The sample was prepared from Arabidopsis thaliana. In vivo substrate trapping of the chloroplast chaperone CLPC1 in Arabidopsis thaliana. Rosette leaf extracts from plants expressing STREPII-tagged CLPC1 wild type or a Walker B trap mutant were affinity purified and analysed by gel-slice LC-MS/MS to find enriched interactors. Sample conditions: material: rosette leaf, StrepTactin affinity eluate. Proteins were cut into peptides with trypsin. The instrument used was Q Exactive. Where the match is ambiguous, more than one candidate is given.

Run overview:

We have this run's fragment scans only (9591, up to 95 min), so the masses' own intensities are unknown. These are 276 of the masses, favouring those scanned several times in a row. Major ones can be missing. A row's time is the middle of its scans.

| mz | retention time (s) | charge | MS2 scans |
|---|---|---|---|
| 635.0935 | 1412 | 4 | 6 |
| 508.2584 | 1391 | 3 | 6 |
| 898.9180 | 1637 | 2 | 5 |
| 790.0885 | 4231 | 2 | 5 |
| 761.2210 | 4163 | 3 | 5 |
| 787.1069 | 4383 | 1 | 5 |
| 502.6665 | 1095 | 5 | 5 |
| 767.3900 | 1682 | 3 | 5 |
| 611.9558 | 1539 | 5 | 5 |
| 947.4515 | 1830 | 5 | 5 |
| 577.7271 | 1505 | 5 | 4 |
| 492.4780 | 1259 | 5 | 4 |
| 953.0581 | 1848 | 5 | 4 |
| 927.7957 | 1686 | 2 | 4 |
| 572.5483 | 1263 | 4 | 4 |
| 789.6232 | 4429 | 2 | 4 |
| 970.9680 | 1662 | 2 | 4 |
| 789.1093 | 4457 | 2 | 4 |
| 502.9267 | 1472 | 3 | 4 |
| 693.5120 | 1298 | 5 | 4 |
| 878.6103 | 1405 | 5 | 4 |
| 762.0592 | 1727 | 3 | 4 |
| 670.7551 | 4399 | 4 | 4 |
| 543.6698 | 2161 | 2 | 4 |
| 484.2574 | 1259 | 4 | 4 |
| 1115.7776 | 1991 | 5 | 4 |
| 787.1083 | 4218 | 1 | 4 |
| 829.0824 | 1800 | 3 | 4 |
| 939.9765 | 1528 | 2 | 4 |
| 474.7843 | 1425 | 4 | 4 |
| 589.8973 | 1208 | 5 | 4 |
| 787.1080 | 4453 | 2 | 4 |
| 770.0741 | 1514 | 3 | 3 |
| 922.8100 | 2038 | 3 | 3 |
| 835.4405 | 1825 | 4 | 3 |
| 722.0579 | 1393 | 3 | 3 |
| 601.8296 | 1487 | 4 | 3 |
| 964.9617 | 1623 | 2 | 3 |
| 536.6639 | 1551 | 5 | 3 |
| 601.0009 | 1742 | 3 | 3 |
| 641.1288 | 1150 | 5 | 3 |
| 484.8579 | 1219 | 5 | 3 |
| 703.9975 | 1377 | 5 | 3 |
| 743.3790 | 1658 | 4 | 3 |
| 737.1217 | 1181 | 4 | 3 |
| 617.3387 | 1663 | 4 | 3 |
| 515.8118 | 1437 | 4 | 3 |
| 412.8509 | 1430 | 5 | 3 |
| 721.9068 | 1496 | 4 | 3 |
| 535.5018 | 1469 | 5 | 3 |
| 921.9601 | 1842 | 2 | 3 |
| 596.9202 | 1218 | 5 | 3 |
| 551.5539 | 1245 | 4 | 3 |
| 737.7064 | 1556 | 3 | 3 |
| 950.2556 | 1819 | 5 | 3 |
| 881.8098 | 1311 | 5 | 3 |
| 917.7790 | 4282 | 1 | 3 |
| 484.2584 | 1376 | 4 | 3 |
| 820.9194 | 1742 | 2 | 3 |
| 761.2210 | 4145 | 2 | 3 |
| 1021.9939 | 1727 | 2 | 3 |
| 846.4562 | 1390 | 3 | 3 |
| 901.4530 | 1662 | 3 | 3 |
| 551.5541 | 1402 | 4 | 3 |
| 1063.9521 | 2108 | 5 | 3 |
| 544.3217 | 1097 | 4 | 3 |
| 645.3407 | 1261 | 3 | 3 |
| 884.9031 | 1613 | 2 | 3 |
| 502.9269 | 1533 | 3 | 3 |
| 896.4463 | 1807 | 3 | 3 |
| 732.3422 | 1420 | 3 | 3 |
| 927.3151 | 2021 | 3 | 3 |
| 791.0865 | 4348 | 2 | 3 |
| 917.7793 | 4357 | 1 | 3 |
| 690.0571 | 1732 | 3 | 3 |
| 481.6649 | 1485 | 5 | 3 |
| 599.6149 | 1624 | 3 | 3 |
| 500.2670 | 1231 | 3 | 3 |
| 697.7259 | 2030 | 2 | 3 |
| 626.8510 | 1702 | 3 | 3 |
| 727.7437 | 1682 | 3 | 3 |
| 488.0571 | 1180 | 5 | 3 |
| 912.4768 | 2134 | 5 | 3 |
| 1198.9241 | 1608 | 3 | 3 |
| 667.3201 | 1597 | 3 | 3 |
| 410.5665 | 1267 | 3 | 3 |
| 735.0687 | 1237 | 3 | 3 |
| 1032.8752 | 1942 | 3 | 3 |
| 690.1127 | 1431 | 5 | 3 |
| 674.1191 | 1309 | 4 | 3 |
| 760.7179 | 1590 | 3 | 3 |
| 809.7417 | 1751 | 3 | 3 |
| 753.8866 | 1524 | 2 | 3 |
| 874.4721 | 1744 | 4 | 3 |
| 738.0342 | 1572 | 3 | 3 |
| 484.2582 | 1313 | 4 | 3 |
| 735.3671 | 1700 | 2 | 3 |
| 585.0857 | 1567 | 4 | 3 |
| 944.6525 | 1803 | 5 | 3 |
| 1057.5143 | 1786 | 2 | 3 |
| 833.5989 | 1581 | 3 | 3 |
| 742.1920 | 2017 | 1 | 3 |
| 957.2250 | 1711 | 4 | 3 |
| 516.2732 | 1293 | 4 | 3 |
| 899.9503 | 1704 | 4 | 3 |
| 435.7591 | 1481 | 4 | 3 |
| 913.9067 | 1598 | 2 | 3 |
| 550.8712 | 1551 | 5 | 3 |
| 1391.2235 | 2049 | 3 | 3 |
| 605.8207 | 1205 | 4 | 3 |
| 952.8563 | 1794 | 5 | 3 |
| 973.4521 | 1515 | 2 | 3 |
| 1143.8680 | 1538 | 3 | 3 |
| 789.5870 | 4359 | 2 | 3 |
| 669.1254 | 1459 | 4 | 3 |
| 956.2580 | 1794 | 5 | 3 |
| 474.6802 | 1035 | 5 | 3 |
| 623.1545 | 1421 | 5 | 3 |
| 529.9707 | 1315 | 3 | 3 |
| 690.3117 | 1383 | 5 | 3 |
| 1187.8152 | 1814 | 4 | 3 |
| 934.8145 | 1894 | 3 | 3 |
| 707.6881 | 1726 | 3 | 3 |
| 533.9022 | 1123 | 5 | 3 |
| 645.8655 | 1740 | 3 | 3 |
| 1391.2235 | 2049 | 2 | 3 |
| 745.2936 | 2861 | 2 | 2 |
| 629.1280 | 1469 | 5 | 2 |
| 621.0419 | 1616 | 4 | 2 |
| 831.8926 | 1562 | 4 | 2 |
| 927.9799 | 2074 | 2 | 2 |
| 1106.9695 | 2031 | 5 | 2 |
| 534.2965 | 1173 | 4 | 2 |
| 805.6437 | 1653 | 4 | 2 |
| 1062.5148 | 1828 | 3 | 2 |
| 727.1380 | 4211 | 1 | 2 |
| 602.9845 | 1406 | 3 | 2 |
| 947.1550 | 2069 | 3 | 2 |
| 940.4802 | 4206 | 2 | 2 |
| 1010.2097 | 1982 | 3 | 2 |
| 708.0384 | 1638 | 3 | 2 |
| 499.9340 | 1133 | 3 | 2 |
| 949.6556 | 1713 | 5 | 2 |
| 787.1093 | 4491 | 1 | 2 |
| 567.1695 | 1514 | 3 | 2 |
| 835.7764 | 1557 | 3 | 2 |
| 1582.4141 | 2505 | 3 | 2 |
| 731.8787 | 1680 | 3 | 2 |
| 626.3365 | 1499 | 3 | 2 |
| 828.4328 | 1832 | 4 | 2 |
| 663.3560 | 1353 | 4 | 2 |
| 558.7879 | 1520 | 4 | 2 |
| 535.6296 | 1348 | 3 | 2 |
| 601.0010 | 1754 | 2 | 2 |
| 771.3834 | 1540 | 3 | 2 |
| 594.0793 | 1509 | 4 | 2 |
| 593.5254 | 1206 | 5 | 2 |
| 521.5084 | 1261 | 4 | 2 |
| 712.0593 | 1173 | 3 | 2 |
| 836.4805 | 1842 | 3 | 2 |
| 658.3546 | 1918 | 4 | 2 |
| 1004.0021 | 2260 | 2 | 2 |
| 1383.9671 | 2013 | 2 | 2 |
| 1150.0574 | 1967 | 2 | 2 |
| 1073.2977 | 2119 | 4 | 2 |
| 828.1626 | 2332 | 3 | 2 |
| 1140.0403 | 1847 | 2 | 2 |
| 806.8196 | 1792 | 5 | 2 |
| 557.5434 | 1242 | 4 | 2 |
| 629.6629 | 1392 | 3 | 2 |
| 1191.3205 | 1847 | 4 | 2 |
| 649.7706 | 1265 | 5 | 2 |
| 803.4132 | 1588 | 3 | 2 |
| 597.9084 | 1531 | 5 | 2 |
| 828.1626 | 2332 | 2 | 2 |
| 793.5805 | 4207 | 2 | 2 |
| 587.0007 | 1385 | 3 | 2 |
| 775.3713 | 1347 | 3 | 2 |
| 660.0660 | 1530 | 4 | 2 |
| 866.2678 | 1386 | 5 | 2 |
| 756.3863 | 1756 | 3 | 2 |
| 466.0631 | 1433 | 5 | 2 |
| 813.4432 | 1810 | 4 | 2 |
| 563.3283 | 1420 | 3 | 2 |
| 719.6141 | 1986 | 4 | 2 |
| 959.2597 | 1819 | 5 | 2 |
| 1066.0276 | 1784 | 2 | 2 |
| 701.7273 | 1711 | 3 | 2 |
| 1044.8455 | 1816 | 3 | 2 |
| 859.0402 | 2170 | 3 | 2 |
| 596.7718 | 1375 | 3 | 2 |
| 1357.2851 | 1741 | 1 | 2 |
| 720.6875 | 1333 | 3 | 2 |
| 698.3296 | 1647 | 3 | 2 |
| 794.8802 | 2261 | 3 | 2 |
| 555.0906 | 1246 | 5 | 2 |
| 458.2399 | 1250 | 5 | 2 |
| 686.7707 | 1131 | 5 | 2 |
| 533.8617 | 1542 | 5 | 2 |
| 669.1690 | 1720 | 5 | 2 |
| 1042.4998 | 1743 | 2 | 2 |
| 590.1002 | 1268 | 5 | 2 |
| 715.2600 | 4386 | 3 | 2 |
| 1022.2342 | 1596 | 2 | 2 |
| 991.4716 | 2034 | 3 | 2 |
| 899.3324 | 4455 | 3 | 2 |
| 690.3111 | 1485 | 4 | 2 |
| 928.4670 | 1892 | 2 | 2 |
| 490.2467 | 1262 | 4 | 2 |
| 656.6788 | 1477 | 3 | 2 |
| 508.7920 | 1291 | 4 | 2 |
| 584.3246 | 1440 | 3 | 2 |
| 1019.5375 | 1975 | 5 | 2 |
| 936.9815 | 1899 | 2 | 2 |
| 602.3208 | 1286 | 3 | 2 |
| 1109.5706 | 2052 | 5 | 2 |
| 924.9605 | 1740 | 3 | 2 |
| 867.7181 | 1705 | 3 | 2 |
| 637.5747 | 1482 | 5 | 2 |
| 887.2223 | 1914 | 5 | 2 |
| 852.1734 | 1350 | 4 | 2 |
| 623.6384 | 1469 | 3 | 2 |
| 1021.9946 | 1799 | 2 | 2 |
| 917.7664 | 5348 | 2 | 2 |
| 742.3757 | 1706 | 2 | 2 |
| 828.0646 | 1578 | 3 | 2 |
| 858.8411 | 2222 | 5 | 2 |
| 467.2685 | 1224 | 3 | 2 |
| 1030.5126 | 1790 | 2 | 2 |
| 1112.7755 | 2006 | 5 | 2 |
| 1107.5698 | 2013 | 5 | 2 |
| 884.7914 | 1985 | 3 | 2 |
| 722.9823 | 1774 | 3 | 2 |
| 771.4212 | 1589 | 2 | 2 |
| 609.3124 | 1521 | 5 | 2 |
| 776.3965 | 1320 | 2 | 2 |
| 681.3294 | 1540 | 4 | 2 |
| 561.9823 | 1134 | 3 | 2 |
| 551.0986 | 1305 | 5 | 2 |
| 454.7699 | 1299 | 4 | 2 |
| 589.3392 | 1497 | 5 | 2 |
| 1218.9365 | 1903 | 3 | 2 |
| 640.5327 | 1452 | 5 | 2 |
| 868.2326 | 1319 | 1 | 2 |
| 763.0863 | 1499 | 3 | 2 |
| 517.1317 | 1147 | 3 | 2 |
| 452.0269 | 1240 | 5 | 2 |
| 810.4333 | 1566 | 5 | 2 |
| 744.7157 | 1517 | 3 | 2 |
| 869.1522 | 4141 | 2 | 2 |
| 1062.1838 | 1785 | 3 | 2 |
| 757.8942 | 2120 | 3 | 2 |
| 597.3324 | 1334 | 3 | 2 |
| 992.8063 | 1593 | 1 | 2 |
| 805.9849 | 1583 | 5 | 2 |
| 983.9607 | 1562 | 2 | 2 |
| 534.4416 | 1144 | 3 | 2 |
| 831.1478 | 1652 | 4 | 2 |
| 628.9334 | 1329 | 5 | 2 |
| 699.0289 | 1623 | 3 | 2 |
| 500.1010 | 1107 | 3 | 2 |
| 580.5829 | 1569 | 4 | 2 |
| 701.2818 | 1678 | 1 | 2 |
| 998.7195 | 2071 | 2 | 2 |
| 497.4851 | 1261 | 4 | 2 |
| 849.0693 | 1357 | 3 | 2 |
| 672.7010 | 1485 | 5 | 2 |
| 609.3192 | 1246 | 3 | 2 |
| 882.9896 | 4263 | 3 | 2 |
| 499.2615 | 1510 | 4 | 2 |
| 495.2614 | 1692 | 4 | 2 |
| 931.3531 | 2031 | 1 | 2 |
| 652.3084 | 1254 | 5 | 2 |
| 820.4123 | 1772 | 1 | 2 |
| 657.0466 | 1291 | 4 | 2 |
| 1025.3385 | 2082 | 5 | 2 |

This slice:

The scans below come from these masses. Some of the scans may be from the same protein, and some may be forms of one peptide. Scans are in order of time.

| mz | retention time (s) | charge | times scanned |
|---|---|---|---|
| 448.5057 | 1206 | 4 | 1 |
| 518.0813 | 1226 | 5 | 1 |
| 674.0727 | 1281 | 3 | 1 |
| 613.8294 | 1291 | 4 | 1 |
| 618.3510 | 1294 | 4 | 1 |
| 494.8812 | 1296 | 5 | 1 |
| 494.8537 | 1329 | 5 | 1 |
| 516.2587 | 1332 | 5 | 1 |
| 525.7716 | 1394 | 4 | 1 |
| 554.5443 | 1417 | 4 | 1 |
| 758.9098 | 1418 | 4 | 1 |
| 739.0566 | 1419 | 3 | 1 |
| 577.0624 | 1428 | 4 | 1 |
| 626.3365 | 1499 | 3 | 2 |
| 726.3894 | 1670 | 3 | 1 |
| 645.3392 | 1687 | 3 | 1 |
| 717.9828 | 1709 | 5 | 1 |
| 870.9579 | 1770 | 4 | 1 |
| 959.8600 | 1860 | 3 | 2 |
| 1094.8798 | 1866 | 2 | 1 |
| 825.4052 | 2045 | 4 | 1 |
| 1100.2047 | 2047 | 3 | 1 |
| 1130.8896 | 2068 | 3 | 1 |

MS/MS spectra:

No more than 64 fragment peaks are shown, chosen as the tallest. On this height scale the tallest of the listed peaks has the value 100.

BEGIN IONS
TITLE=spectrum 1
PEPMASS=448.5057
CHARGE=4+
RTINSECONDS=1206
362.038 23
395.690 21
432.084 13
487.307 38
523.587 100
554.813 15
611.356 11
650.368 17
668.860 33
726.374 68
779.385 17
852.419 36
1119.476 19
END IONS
Peak assignments: 487.307 is y4 | 554.813 is y9^2 | 611.356 is y10^2 | 650.368 is y5 | 668.860 is y11^2 | 726.374 is y12^2 | 852.419 is y7
Proposed sequence: LLLDDLKKSDYPSKR 99%
Protein: Protochlorophyllide reductase B, chloroplastic (PORB, P21218) (or a close relative)

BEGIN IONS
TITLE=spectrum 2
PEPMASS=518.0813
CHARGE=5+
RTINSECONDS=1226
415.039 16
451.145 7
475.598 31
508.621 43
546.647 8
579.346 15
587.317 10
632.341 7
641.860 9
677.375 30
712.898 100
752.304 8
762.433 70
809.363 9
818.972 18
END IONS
Peak assignments: 451.145 is int. YGDD | 475.598 is y12^3 | 508.621 is y13^3 | 579.346 is y15^3 | 641.860 is y10^2 | 677.375 is y11^2 | 712.898 is y12^2 | 752.304 is b7 | 762.433 is y13^2 | 818.972 is y14^2
Proposed sequence: TSLYGDDVVIVAAHRTPLC[Carbamidomethyl]KSKR 90%
Protein: 3-ketoacyl-CoA thiolase 2, peroxisomal (PED1, Q56WD9)

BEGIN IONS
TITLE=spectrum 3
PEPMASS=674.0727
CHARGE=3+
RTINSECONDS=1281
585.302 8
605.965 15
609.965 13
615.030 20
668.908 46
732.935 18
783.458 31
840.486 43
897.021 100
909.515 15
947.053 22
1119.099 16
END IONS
Peak assignments: 668.908 is y13^2 | 732.935 is y15^2 | 783.458 is y16^2 | 840.486 is y17^2 | 897.021 is y18^2
Proposed sequence: KVLNTGAPITVPVGRATLGR 90%
Protein: ATP synthase subunit beta-1, mitochondrial (At5g08670, P83483) (or a close relative)

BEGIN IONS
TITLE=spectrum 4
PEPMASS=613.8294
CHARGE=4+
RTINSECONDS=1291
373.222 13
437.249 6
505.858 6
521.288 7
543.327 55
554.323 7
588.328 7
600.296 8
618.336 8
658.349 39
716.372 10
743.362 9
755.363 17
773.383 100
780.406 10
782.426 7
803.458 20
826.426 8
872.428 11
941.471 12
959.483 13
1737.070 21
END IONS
Peak assignments: 373.222 is y3 | 543.327 is y5 | 658.349 is y6 | 755.363 is y7-18 | 773.383 is y7 | 780.406 is y22^3 | 782.426 is b15-17^2 | 826.426 is b8 | 941.471 is y9-18 | 959.483 is y9
Proposed sequence: LVDPKTGDEKPITVSVDDGIRPT 90%
Protein: 3-ketoacyl-CoA thiolase 2, peroxisomal (PED1, Q56WD9)

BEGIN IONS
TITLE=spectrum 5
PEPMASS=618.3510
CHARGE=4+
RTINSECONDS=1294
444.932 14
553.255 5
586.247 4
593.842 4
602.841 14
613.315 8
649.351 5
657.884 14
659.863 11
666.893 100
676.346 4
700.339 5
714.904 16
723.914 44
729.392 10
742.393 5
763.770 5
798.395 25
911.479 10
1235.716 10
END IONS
Peak assignments: 444.932 is y11^3 | 553.255 is b5-17 | 657.884 is y11-18^2 | 666.893 is y11^2 | 714.904 is y12-18^2 | 723.914 is y12^2 | 798.395 is b7 | 911.479 is b8 | 1235.716 is y10
Proposed sequence: VLQNDIDLLNPPAELEKRKHK 90%
Protein: Small ribosomal subunit protein eS27z (RPS27A, O64650) (or a close relative)

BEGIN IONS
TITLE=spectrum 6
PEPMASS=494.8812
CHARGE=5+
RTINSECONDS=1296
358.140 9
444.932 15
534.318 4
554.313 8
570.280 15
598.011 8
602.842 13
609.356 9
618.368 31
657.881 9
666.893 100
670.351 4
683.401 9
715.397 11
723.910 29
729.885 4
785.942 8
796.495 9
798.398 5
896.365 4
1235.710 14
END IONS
Same neutral mass as scan 5, in a different charge state and at about the same time. Recurring here: that scan's b7, y10, y11^2, y11^3 and y12^2.
Peak assignments: 444.932 is y11^3 | 534.318 is y8^2 | 570.280 is b5 | 609.356 is y10-18^2 | 618.368 is y10^2 | 657.881 is y11-18^2 | 666.893 is y11^2 | 715.397 is y12-17^2 | 723.910 is y12^2 | 798.398 is b7 | 1235.710 is y10
Proposed sequence: VLQNDIDLLNPPAELEKRKHK 90%
Protein: Small ribosomal subunit protein eS27z (RPS27A, O64650) (or a close relative)

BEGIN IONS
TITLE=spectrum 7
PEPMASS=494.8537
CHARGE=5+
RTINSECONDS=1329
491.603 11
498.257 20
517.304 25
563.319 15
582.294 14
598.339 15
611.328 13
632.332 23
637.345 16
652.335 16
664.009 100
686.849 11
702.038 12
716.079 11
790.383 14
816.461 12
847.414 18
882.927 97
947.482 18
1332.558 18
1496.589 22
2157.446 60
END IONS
Peak assignments: 517.304 is y4 | 632.332 is y5 | 652.335 is y11^2 | 664.009 is y17^3 | 790.383 is y13^2 | 816.461 is y7 | 847.414 is y14^2 | 882.927 is y15^2
Proposed sequence: FGYIPKANFESREDALDDRVK 90%
Protein: hypothetical protein (AT9943_LOCUS7684, A0A7G2E904)

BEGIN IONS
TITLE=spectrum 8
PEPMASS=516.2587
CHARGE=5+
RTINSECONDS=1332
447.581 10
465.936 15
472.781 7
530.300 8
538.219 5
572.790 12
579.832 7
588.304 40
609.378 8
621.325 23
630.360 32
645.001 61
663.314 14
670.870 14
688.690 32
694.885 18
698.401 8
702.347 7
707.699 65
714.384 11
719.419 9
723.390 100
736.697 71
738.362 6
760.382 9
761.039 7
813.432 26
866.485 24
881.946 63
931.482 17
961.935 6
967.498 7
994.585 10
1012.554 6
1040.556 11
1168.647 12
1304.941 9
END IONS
Peak assignments: 465.936 is y11^3 | 588.304 is y14^3 | 609.378 is y10-18^2 | 621.325 is y15^3 | 645.001 is y16^3 | 688.690 is y17^3 | 698.401 is y11^2 | 707.699 is y18^3 | 719.419 is y6 | 736.697 is y19^3 | 760.382 is y20^3 | 813.432 is y13^2 | 866.485 is y7 | 881.946 is y14^2 | 931.482 is y15^2 | 994.585 is y8
Proposed sequence: [Acetyl]-ANAASGMAVHDDC[Carbamidomethyl]KLKFMELKAK 95%
Protein: Actin-depolymerizing factor 2 (ADF2, Q39251)

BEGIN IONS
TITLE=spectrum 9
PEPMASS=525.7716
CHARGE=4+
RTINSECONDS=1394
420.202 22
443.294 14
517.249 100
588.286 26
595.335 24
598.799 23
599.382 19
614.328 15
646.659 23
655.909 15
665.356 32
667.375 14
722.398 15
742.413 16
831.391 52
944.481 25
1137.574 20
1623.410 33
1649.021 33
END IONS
Peak assignments: 420.202 is y3 | 517.249 is y4 | 588.286 is y5 | 595.335 is y15^3 | 665.356 is y11^2 | 831.391 is y7 | 944.481 is y8
Proposed sequence: NSDNNLIKEKLGWAPNMR 90%
Protein: GDP-mannose 3,5-epimerase (At5g28840, Q93VR3)

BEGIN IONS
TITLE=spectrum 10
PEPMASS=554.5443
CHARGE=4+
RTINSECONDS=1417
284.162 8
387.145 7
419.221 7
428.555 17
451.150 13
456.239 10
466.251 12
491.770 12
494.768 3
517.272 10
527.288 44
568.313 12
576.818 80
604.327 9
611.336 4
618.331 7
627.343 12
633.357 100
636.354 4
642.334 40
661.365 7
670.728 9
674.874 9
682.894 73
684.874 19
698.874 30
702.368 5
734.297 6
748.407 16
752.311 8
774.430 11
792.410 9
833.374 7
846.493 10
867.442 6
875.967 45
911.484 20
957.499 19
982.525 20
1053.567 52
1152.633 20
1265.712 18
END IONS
Against scan 2, the neutral mass is about 371.22 Da lighter. The peaks in common include that scan's b7. Shifted by that mass, divided by the ion's charge: scan 2's y11^2 to 491.770 (y8^2 here), y12^2 to 527.288 (y9^2 here), y13^2 to 576.818 (y10^2 here), y14^2 to 633.357 (y11^2 here).
Peak assignments: 284.162 is b3-18 | 466.251 is int. AHRT | 491.770 is y8^2 | 517.272 is y4 | 527.288 is y9^2 | 568.313 is y10-17^2 | 576.818 is y10^2 | 618.331 is y5 | 633.357 is y11^2 | 682.894 is y12^2 | 734.297 is b7-18 | 752.311 is b7 | 774.430 is y6 | 833.374 is b8-18 | 867.442 is y16-17^2 | 875.967 is y16^2 | 911.484 is y7 | 957.499 is y17^2 | 982.525 is y8 | 1053.567 is y9 | 1152.633 is y10 | 1265.712 is y11
Proposed sequence: TSLYGDDVVIVAAHRTPLC[Carbamidomethyl]K 99%
Protein: 3-ketoacyl-CoA thiolase 2, peroxisomal (PED1, Q56WD9)

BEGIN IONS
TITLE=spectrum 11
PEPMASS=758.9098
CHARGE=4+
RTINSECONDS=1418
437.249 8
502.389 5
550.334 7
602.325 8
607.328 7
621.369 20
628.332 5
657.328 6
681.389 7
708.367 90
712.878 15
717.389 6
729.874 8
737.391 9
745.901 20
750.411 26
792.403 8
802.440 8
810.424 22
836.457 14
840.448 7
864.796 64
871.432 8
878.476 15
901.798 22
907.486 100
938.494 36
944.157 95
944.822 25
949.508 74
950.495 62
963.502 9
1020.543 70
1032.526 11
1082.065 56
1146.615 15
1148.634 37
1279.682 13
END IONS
Peak assignments: 437.249 is y3 | 550.334 is y4 | 602.325 is y16^3 | 621.369 is y5 | 681.389 is y12^2 | 712.878 is y25^4 | 737.391 is y13-17^2 | 745.901 is y13^2 | 750.411 is y6 | 810.424 is y14^2 | 864.796 is y23^3 | 878.476 is y7 | 907.486 is y24^3 | 938.494 is y17^2 | 949.508 is y8 | 1020.543 is y9 | 1082.065 is y19^2 | 1148.634 is y10
Proposed sequence: ALQQSTLKTWAGKEENVKAAQEALYVR 99%
Protein: Fructose-bisphosphate aldolase 8, cytosolic (FBA8, Q9LF98)

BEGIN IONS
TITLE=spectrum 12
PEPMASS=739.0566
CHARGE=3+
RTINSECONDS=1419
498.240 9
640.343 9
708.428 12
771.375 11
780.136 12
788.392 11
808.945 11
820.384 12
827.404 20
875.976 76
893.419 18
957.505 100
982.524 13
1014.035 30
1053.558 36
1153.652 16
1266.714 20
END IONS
Same neutral mass as scan 10, at another charge and at about the same time. Shared peaks include that scan's y8, y9, y16^2 and y17^2.
Peak assignments: 875.976 is y16^2 | 957.505 is y17^2 | 982.524 is y8 | 1014.035 is y18^2 | 1053.558 is y9
Proposed sequence: TSLYGDDVVIVAAHRTPLC[Carbamidomethyl]K 90%
Protein: 3-ketoacyl-CoA thiolase 2, peroxisomal (PED1, Q56WD9)

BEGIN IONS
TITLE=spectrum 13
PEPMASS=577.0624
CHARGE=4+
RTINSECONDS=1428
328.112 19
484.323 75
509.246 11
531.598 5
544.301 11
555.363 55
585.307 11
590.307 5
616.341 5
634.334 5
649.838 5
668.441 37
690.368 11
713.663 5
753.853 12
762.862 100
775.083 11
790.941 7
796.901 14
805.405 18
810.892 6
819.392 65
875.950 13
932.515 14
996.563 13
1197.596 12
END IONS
Peak assignments: 328.112 is int. PDD | 484.323 is y4 | 555.363 is y5 | 590.307 is b10-18^2 | 668.441 is y6 | 690.368 is b6 | 753.853 is b13-18^2 | 762.862 is b13^2 | 810.892 is b14-17^2 | 819.392 is b14^2 | 875.950 is b15^2 | 1197.596 is b10
Proposed sequence: SKRGNFKDTYPDDLLAPVLR 90%
Protein: 3-ketoacyl-CoA thiolase 2, peroxisomal (PED1, Q56WD9)

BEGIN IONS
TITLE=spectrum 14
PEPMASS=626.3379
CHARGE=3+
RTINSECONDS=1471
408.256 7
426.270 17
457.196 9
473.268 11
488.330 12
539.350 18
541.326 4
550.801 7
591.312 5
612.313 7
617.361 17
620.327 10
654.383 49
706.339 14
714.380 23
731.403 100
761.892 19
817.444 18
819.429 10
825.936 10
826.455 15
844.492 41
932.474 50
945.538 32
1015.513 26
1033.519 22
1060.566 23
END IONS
Peak assignments: 408.256 is b4-18 | 426.270 is b4 | 473.268 is y8^2 | 539.350 is b5 | 612.313 is y10^2 | 617.361 is y5 | 620.327 is prec-18^3 | 654.383 is b6 | 714.380 is y6-17 | 731.403 is y6 | 761.892 is y13^2 | 817.444 is b7 | 825.936 is y14^2 | 844.492 is y7 | 932.474 is b8 | 945.538 is y8 | 1015.513 is b9-18 | 1033.519 is b9 | 1060.566 is y9
Proposed sequence: [Acetyl]-ALKALDYDTLNENVKK 99%
Protein: Glutamate--glyoxylate aminotransferase 1 (GGAT1, Q9LR30)

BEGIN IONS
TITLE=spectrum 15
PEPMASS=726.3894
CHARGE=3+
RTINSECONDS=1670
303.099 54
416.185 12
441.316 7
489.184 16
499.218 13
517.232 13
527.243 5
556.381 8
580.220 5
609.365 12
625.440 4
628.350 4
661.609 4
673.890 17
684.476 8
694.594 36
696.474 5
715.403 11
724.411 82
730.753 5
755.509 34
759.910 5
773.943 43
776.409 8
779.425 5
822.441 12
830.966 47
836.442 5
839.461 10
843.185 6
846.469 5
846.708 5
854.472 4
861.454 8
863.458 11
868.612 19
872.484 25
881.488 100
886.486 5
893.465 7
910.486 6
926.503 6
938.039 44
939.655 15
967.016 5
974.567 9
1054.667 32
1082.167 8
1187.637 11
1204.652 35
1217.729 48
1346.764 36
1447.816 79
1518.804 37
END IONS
Peak assignments: 303.099 is b2 | 416.185 is b3 | 441.316 is int. KAKL | 499.218 is b4-18 | 517.232 is b4 | 556.381 is y5 | 609.365 is y11^2 | 673.890 is y12^2 | 684.476 is y6 | 715.403 is y13-18^2 | 724.411 is y13^2 | 755.509 is y7 | 773.943 is y14^2 | 822.441 is y15-17^2 | 830.966 is y15^2 | 872.484 is y16-18^2 | 881.488 is y16^2 | 938.039 is y17^2 | 1054.667 is y10 | 1217.729 is y11 | 1346.764 is y12 | 1447.816 is y13
Proposed sequence: [Acetyl]-MEITNVTEYDAIAKAKLPK 99%
Protein: (S)-2-hydroxy-acid oxidase (AT9943_LOCUS11023, A0A7G2EKV9)

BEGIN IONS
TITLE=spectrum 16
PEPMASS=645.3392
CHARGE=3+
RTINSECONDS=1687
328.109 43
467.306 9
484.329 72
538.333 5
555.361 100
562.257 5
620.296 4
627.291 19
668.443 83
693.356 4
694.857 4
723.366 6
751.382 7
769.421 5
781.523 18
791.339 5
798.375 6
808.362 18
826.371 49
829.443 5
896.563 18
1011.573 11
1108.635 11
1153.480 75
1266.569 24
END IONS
Against scan 13, this peptide measures about 371.22 Da lighter. Recurring here: that scan's y4, y5 and y6. Shifted by that mass: that scan's b10 to 826.371 (b7 here).
Peak assignments: 467.306 is y4-17 | 484.329 is y4 | 538.333 is y5-17 | 555.361 is y5 | 562.257 is b5 | 668.443 is y6 | 781.523 is y7 | 798.375 is a7 | 808.362 is b7-18 | 826.371 is b7 | 896.563 is y8 | 1011.573 is y9 | 1108.635 is y10 | 1153.480 is b10 | 1266.569 is b11
Proposed sequence: GNFKDTYPDDLLAPVLR 99%
Protein: 3-ketoacyl-CoA thiolase 2, peroxisomal (PED1, Q56WD9)

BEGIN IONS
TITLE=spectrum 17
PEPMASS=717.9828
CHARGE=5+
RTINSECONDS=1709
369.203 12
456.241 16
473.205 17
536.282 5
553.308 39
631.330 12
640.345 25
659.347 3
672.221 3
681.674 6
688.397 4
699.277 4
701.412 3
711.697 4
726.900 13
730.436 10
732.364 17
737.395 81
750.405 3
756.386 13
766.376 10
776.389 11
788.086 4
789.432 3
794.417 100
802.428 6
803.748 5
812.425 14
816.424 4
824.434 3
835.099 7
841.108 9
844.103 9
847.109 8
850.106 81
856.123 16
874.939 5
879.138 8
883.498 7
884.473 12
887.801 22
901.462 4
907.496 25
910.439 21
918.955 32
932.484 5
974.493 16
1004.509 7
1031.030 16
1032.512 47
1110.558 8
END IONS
Peak assignments: 369.203 is y7^2 | 536.282 is y5-17 | 553.308 is y5 | 631.330 is b11^2 | 640.345 is y6 | 732.364 is b13^2 | 737.395 is y7 | 776.389 is y8-18 | 794.417 is y8 | 856.123 is b24^3 | 874.939 is b16^2 | 907.496 is y9 | 910.439 is b17^2 | 974.493 is b18^2 | 1031.030 is b19^2 | 1032.512 is b9
Proposed sequence: AGDQIRDYIKTSDSPTAKISFLGTLIGPSPPSPR 90%
Protein: Subtilisin-like protease SBT1.4 (SBT1.4, Q9LVJ1)

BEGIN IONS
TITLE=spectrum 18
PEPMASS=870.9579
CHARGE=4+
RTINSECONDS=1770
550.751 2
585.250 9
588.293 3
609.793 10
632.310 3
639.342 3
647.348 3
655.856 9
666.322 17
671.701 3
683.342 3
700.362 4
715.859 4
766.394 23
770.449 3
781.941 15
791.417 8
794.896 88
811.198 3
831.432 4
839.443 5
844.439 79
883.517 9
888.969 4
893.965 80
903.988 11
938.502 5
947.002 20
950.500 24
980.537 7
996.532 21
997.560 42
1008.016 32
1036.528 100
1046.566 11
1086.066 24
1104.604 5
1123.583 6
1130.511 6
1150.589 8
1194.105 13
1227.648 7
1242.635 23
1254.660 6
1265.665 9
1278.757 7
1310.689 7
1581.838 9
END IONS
Peak assignments: 585.250 is int. PSEVGD | 609.793 is y11^2 | 647.348 is b12-17^2 | 655.856 is b12^2 | 666.322 is y12^2 | 715.859 is y13^2 | 766.394 is y14^2 | 770.449 is b7 | 791.417 is b15^2 | 794.896 is y15^2 | 839.443 is b16-17^2 | 844.439 is y16^2 | 883.517 is b8 | 888.969 is b17-17^2 | 893.965 is y17^2 | 938.502 is b18-17^2 | 947.002 is b18^2 | 950.500 is y18^2 | 980.537 is b9-17 | 997.560 is b9 | 1008.016 is y19^2 | 1036.528 is y20^2 | 1086.066 is y21^2 | 1130.511 is y10-17 | 1150.589 is y22^2 | 1194.105 is y23^2 | 1242.635 is y24^2 | 1310.689 is b12 | 1581.838 is b15
Proposed sequence: ALIEKTNLNPSEVGDIVVGTVLAPGSQRASEC[Carbamidomethyl]R 99%
Protein: 3-ketoacyl-CoA thiolase 2, peroxisomal (PED1, Q56WD9)

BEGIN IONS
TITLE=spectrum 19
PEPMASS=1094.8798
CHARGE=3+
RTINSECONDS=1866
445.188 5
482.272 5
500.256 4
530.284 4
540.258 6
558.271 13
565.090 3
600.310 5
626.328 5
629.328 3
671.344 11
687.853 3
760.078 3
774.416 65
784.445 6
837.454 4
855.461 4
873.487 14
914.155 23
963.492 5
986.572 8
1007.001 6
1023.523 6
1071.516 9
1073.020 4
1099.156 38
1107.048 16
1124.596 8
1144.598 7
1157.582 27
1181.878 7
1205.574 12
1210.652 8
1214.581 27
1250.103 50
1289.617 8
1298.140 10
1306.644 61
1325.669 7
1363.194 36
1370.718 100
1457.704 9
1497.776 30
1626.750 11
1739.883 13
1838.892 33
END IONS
Peak assignments: 500.256 is int. PATMV | 540.258 is b7-18 | 558.271 is b7 | 671.344 is b8 | 774.416 is y8 | 784.445 is b9 | 837.454 is b10-18 | 855.461 is b10 | 873.487 is y9 | 963.492 is y19^2 | 986.572 is y10 | 1007.001 is y20^2 | 1071.516 is y21^2 | 1107.048 is y22^2 | 1124.596 is b13-17 | 1157.582 is y23^2 | 1205.574 is b25^2 | 1210.652 is y12 | 1214.581 is y24^2 | 1250.103 is y25^2 | 1298.140 is y26-17^2 | 1306.644 is y26^2 | 1325.669 is y13 | 1363.194 is y27^2 | 1497.776 is y15 | 1739.883 is y17
Proposed sequence: LAGGAGMILANTAESGEELTADSHLVPATMVGAK 90%
Protein: Subtilisin-like protease SBT1.4 (SBT1.4, Q9LVJ1)

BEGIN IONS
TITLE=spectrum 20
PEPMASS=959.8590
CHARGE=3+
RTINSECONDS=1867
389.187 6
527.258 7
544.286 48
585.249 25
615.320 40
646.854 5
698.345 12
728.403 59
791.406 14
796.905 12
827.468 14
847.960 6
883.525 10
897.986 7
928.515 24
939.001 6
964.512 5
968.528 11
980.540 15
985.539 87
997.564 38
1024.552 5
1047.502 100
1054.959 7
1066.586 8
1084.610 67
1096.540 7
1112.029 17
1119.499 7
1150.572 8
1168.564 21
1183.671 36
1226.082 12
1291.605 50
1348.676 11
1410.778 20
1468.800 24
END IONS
Compared with scan 18, the neutral mass is about 603.25 Da lighter. Shared peaks include scan 18's b8, b9 and b15^2.
Peak assignments: 527.258 is y5-17 | 544.286 is y5 | 585.249 is int. PSEVGD | 615.320 is y6 | 646.854 is b12-18^2 | 728.403 is y7 | 791.406 is b15^2 | 827.468 is y8 | 847.960 is b16^2 | 883.525 is b8 | 928.515 is y9 | 968.528 is y10-17 | 980.540 is b9-17 | 985.539 is y10 | 997.564 is b9 | 1066.586 is y11-18 | 1084.610 is y11 | 1183.671 is y12 | 1468.800 is y15
Proposed sequence: ALIEKTNLNPSEVGDIVVGTVLAPGSQR 90%
Protein: 3-ketoacyl-CoA thiolase 2, peroxisomal (PED1, Q56WD9)

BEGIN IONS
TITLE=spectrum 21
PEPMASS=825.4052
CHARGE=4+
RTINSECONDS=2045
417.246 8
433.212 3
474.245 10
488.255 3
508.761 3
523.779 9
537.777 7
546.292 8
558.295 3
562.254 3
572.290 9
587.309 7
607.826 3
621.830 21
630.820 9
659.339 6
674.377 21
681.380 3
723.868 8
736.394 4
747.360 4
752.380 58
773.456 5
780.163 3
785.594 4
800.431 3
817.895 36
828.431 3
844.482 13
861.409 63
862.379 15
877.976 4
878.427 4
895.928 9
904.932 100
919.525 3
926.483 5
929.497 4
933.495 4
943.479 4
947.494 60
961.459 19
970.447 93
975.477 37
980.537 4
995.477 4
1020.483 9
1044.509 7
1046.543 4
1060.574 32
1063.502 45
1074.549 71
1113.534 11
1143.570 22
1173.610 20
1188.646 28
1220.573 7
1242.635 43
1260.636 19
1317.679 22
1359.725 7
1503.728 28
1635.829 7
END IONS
Peak assignments: 417.246 is y5 | 433.212 is b4 | 474.245 is y10^2 | 537.777 is b10^2 | 546.292 is y6 | 562.254 is b5 | 587.309 is b11^2 | 621.830 is b12-18^2 | 630.820 is b12^2 | 659.339 is y13^2 | 674.377 is y7 | 723.868 is y14^2 | 747.360 is b7 | 752.380 is y15^2 | 773.456 is y8 | 817.895 is y16^2 | 844.482 is y9 | 861.409 is y17^2 | 862.379 is b8 | 895.928 is y18-18^2 | 904.932 is y18^2 | 929.497 is y10-18 | 947.494 is y10 | 961.459 is b27^3 | 970.447 is y19^2 | 975.477 is b9 | 1046.543 is a10 | 1060.574 is y11 | 1063.502 is y21^2 | 1074.549 is b10 | 1173.610 is b11 | 1188.646 is y12 | 1242.635 is b12-18 | 1260.636 is b12 | 1317.679 is y13 | 1359.725 is b13 | 1503.728 is y15
Proposed sequence: LGFDEGKDIVVSVMSSMGEEQICAVKEVGGGK 99%
Protein: Eukaryotic translation initiation factor 5A-2 (ELF5A-2, Q93VP3)

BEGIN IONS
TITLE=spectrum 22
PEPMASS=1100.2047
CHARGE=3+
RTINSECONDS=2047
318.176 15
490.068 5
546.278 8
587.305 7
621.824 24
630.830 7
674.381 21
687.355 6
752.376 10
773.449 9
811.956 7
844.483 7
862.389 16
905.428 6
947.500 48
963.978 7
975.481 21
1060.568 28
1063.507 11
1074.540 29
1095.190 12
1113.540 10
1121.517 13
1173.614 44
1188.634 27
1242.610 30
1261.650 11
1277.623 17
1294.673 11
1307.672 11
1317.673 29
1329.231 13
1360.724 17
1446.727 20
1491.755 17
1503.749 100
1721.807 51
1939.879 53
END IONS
Same neutral mass as scan 21, in a different charge state and at about the same time. Shared peaks include that scan's y9, y10, y11, y12, y13, y15, y15^2 and y21^2.
Peak assignments: 318.176 is b3 | 546.278 is y6 | 587.305 is b11^2 | 621.824 is b12-18^2 | 630.830 is b12^2 | 674.381 is y7 | 752.376 is y15^2 | 773.449 is y8 | 844.483 is y9 | 862.389 is b8 | 947.500 is y10 | 975.481 is b9 | 1060.568 is y11 | 1063.507 is y21^2 | 1074.540 is b10 | 1173.614 is b11 | 1188.634 is y12 | 1242.610 is b12-18 | 1317.673 is y13 | 1446.727 is y14 | 1503.749 is y15 | 1721.807 is y17 | 1939.879 is y19
Proposed sequence: LGFDEGKDIVVSVMSSMGEEQICAVKEVGGGK 99%
Protein: Eukaryotic translation initiation factor 5A-2 (ELF5A-2, Q93VP3)

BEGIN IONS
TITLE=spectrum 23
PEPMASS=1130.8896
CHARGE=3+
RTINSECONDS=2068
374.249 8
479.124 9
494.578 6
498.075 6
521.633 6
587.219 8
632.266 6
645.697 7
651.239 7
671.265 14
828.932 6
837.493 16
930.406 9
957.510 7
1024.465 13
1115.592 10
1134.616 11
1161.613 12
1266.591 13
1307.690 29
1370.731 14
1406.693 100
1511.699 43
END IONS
Peak assignments: 374.249 is b3 | 837.493 is b7 | 1024.465 is y8 | 1134.616 is b10 | 1406.693 is b26^2 | 1511.699 is y13
Proposed sequence: LFLFTSKPEATQSMGQILESSAKSDDWFLN 60%
Protein: Expressed protein (PDE331, Q9ZU48), if the peptide is right

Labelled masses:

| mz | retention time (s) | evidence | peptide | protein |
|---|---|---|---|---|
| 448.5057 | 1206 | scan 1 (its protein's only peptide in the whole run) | LLLDDLKKSDYPSKR | PORB (or a close relative) (rests on one peptide) |
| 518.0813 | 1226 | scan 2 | TSLYGDDVVIVAAHRTPLC[Carbamidomethyl]KSKR | PED1 |
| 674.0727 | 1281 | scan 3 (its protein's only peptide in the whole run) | KVLNTGAPITVPVGRATLGR | At5g08670 (or a close relative) (rests on one peptide) |
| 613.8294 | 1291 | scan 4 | LVDPKTGDEKPITVSVDDGIRPT | PED1 |
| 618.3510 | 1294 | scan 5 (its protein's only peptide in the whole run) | VLQNDIDLLNPPAELEKRKHK | RPS27A (or a close relative) (rests on one peptide) |
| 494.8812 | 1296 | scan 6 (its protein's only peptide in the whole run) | VLQNDIDLLNPPAELEKRKHK | RPS27A (or a close relative) (rests on one peptide) |
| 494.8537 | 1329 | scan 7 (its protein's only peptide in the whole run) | FGYIPKANFESREDALDDRVK | hypothetical protein (A0A7G2E904) (rests on one peptide) |
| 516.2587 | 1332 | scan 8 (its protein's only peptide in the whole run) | [Acetyl]-ANAASGMAVHDDC[Carbamidomethyl]KLKFMELKAK | ADF2 (rests on one peptide) |
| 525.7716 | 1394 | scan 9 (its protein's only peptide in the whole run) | NSDNNLIKEKLGWAPNMR | At5g28840 (rests on one peptide) |
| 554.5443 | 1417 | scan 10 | TSLYGDDVVIVAAHRTPLC[Carbamidomethyl]K | PED1 |
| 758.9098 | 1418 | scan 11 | ALQQSTLKTWAGKEENVKAAQEALYVR | FBA8 |
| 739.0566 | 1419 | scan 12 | TSLYGDDVVIVAAHRTPLC[Carbamidomethyl]K | PED1 |
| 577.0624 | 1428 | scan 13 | SKRGNFKDTYPDDLLAPVLR | PED1 |
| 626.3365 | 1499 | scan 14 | [Acetyl]-ALKALDYDTLNENVKK | GGAT1 |
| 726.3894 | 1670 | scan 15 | [Acetyl]-MEITNVTEYDAIAKAKLPK | (S)-2-hydroxy-acid oxidase (A0A7G2EKV9) |
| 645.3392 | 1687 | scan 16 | GNFKDTYPDDLLAPVLR | PED1 |
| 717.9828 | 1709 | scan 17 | AGDQIRDYIKTSDSPTAKISFLGTLIGPSPPSPR | SBT1.4 |
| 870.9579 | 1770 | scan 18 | ALIEKTNLNPSEVGDIVVGTVLAPGSQRASEC[Carbamidomethyl]R | PED1 |
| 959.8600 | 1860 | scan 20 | ALIEKTNLNPSEVGDIVVGTVLAPGSQR | PED1 |
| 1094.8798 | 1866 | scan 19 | LAGGAGMILANTAESGEELTADSHLVPATMVGAK | SBT1.4 |
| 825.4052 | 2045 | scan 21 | LGFDEGKDIVVSVMSSMGEEQICAVKEVGGGK | ELF5A-2 |
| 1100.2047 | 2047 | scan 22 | LGFDEGKDIVVSVMSSMGEEQICAVKEVGGGK | ELF5A-2 |
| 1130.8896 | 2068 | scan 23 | LFLFTSKPEATQSMGQILESSAKSDDWFLN (uncertain) | PDE331, if the peptide is right |

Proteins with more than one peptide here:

- Scans 2, 4, 10, 12, 13, 16, 18 and 20: 7 peptides of 3-ketoacyl-CoA thiolase 2, peroxisomal (PED1, Q56WD9). These scans cover residues 45-117 and 245-267 of its 462 residues.
- Scans 17 and 19: 2 peptides of Subtilisin-like protease SBT1.4 (SBT1.4, Q9LVJ1). These scans cover residues 422-489 of its 777 residues.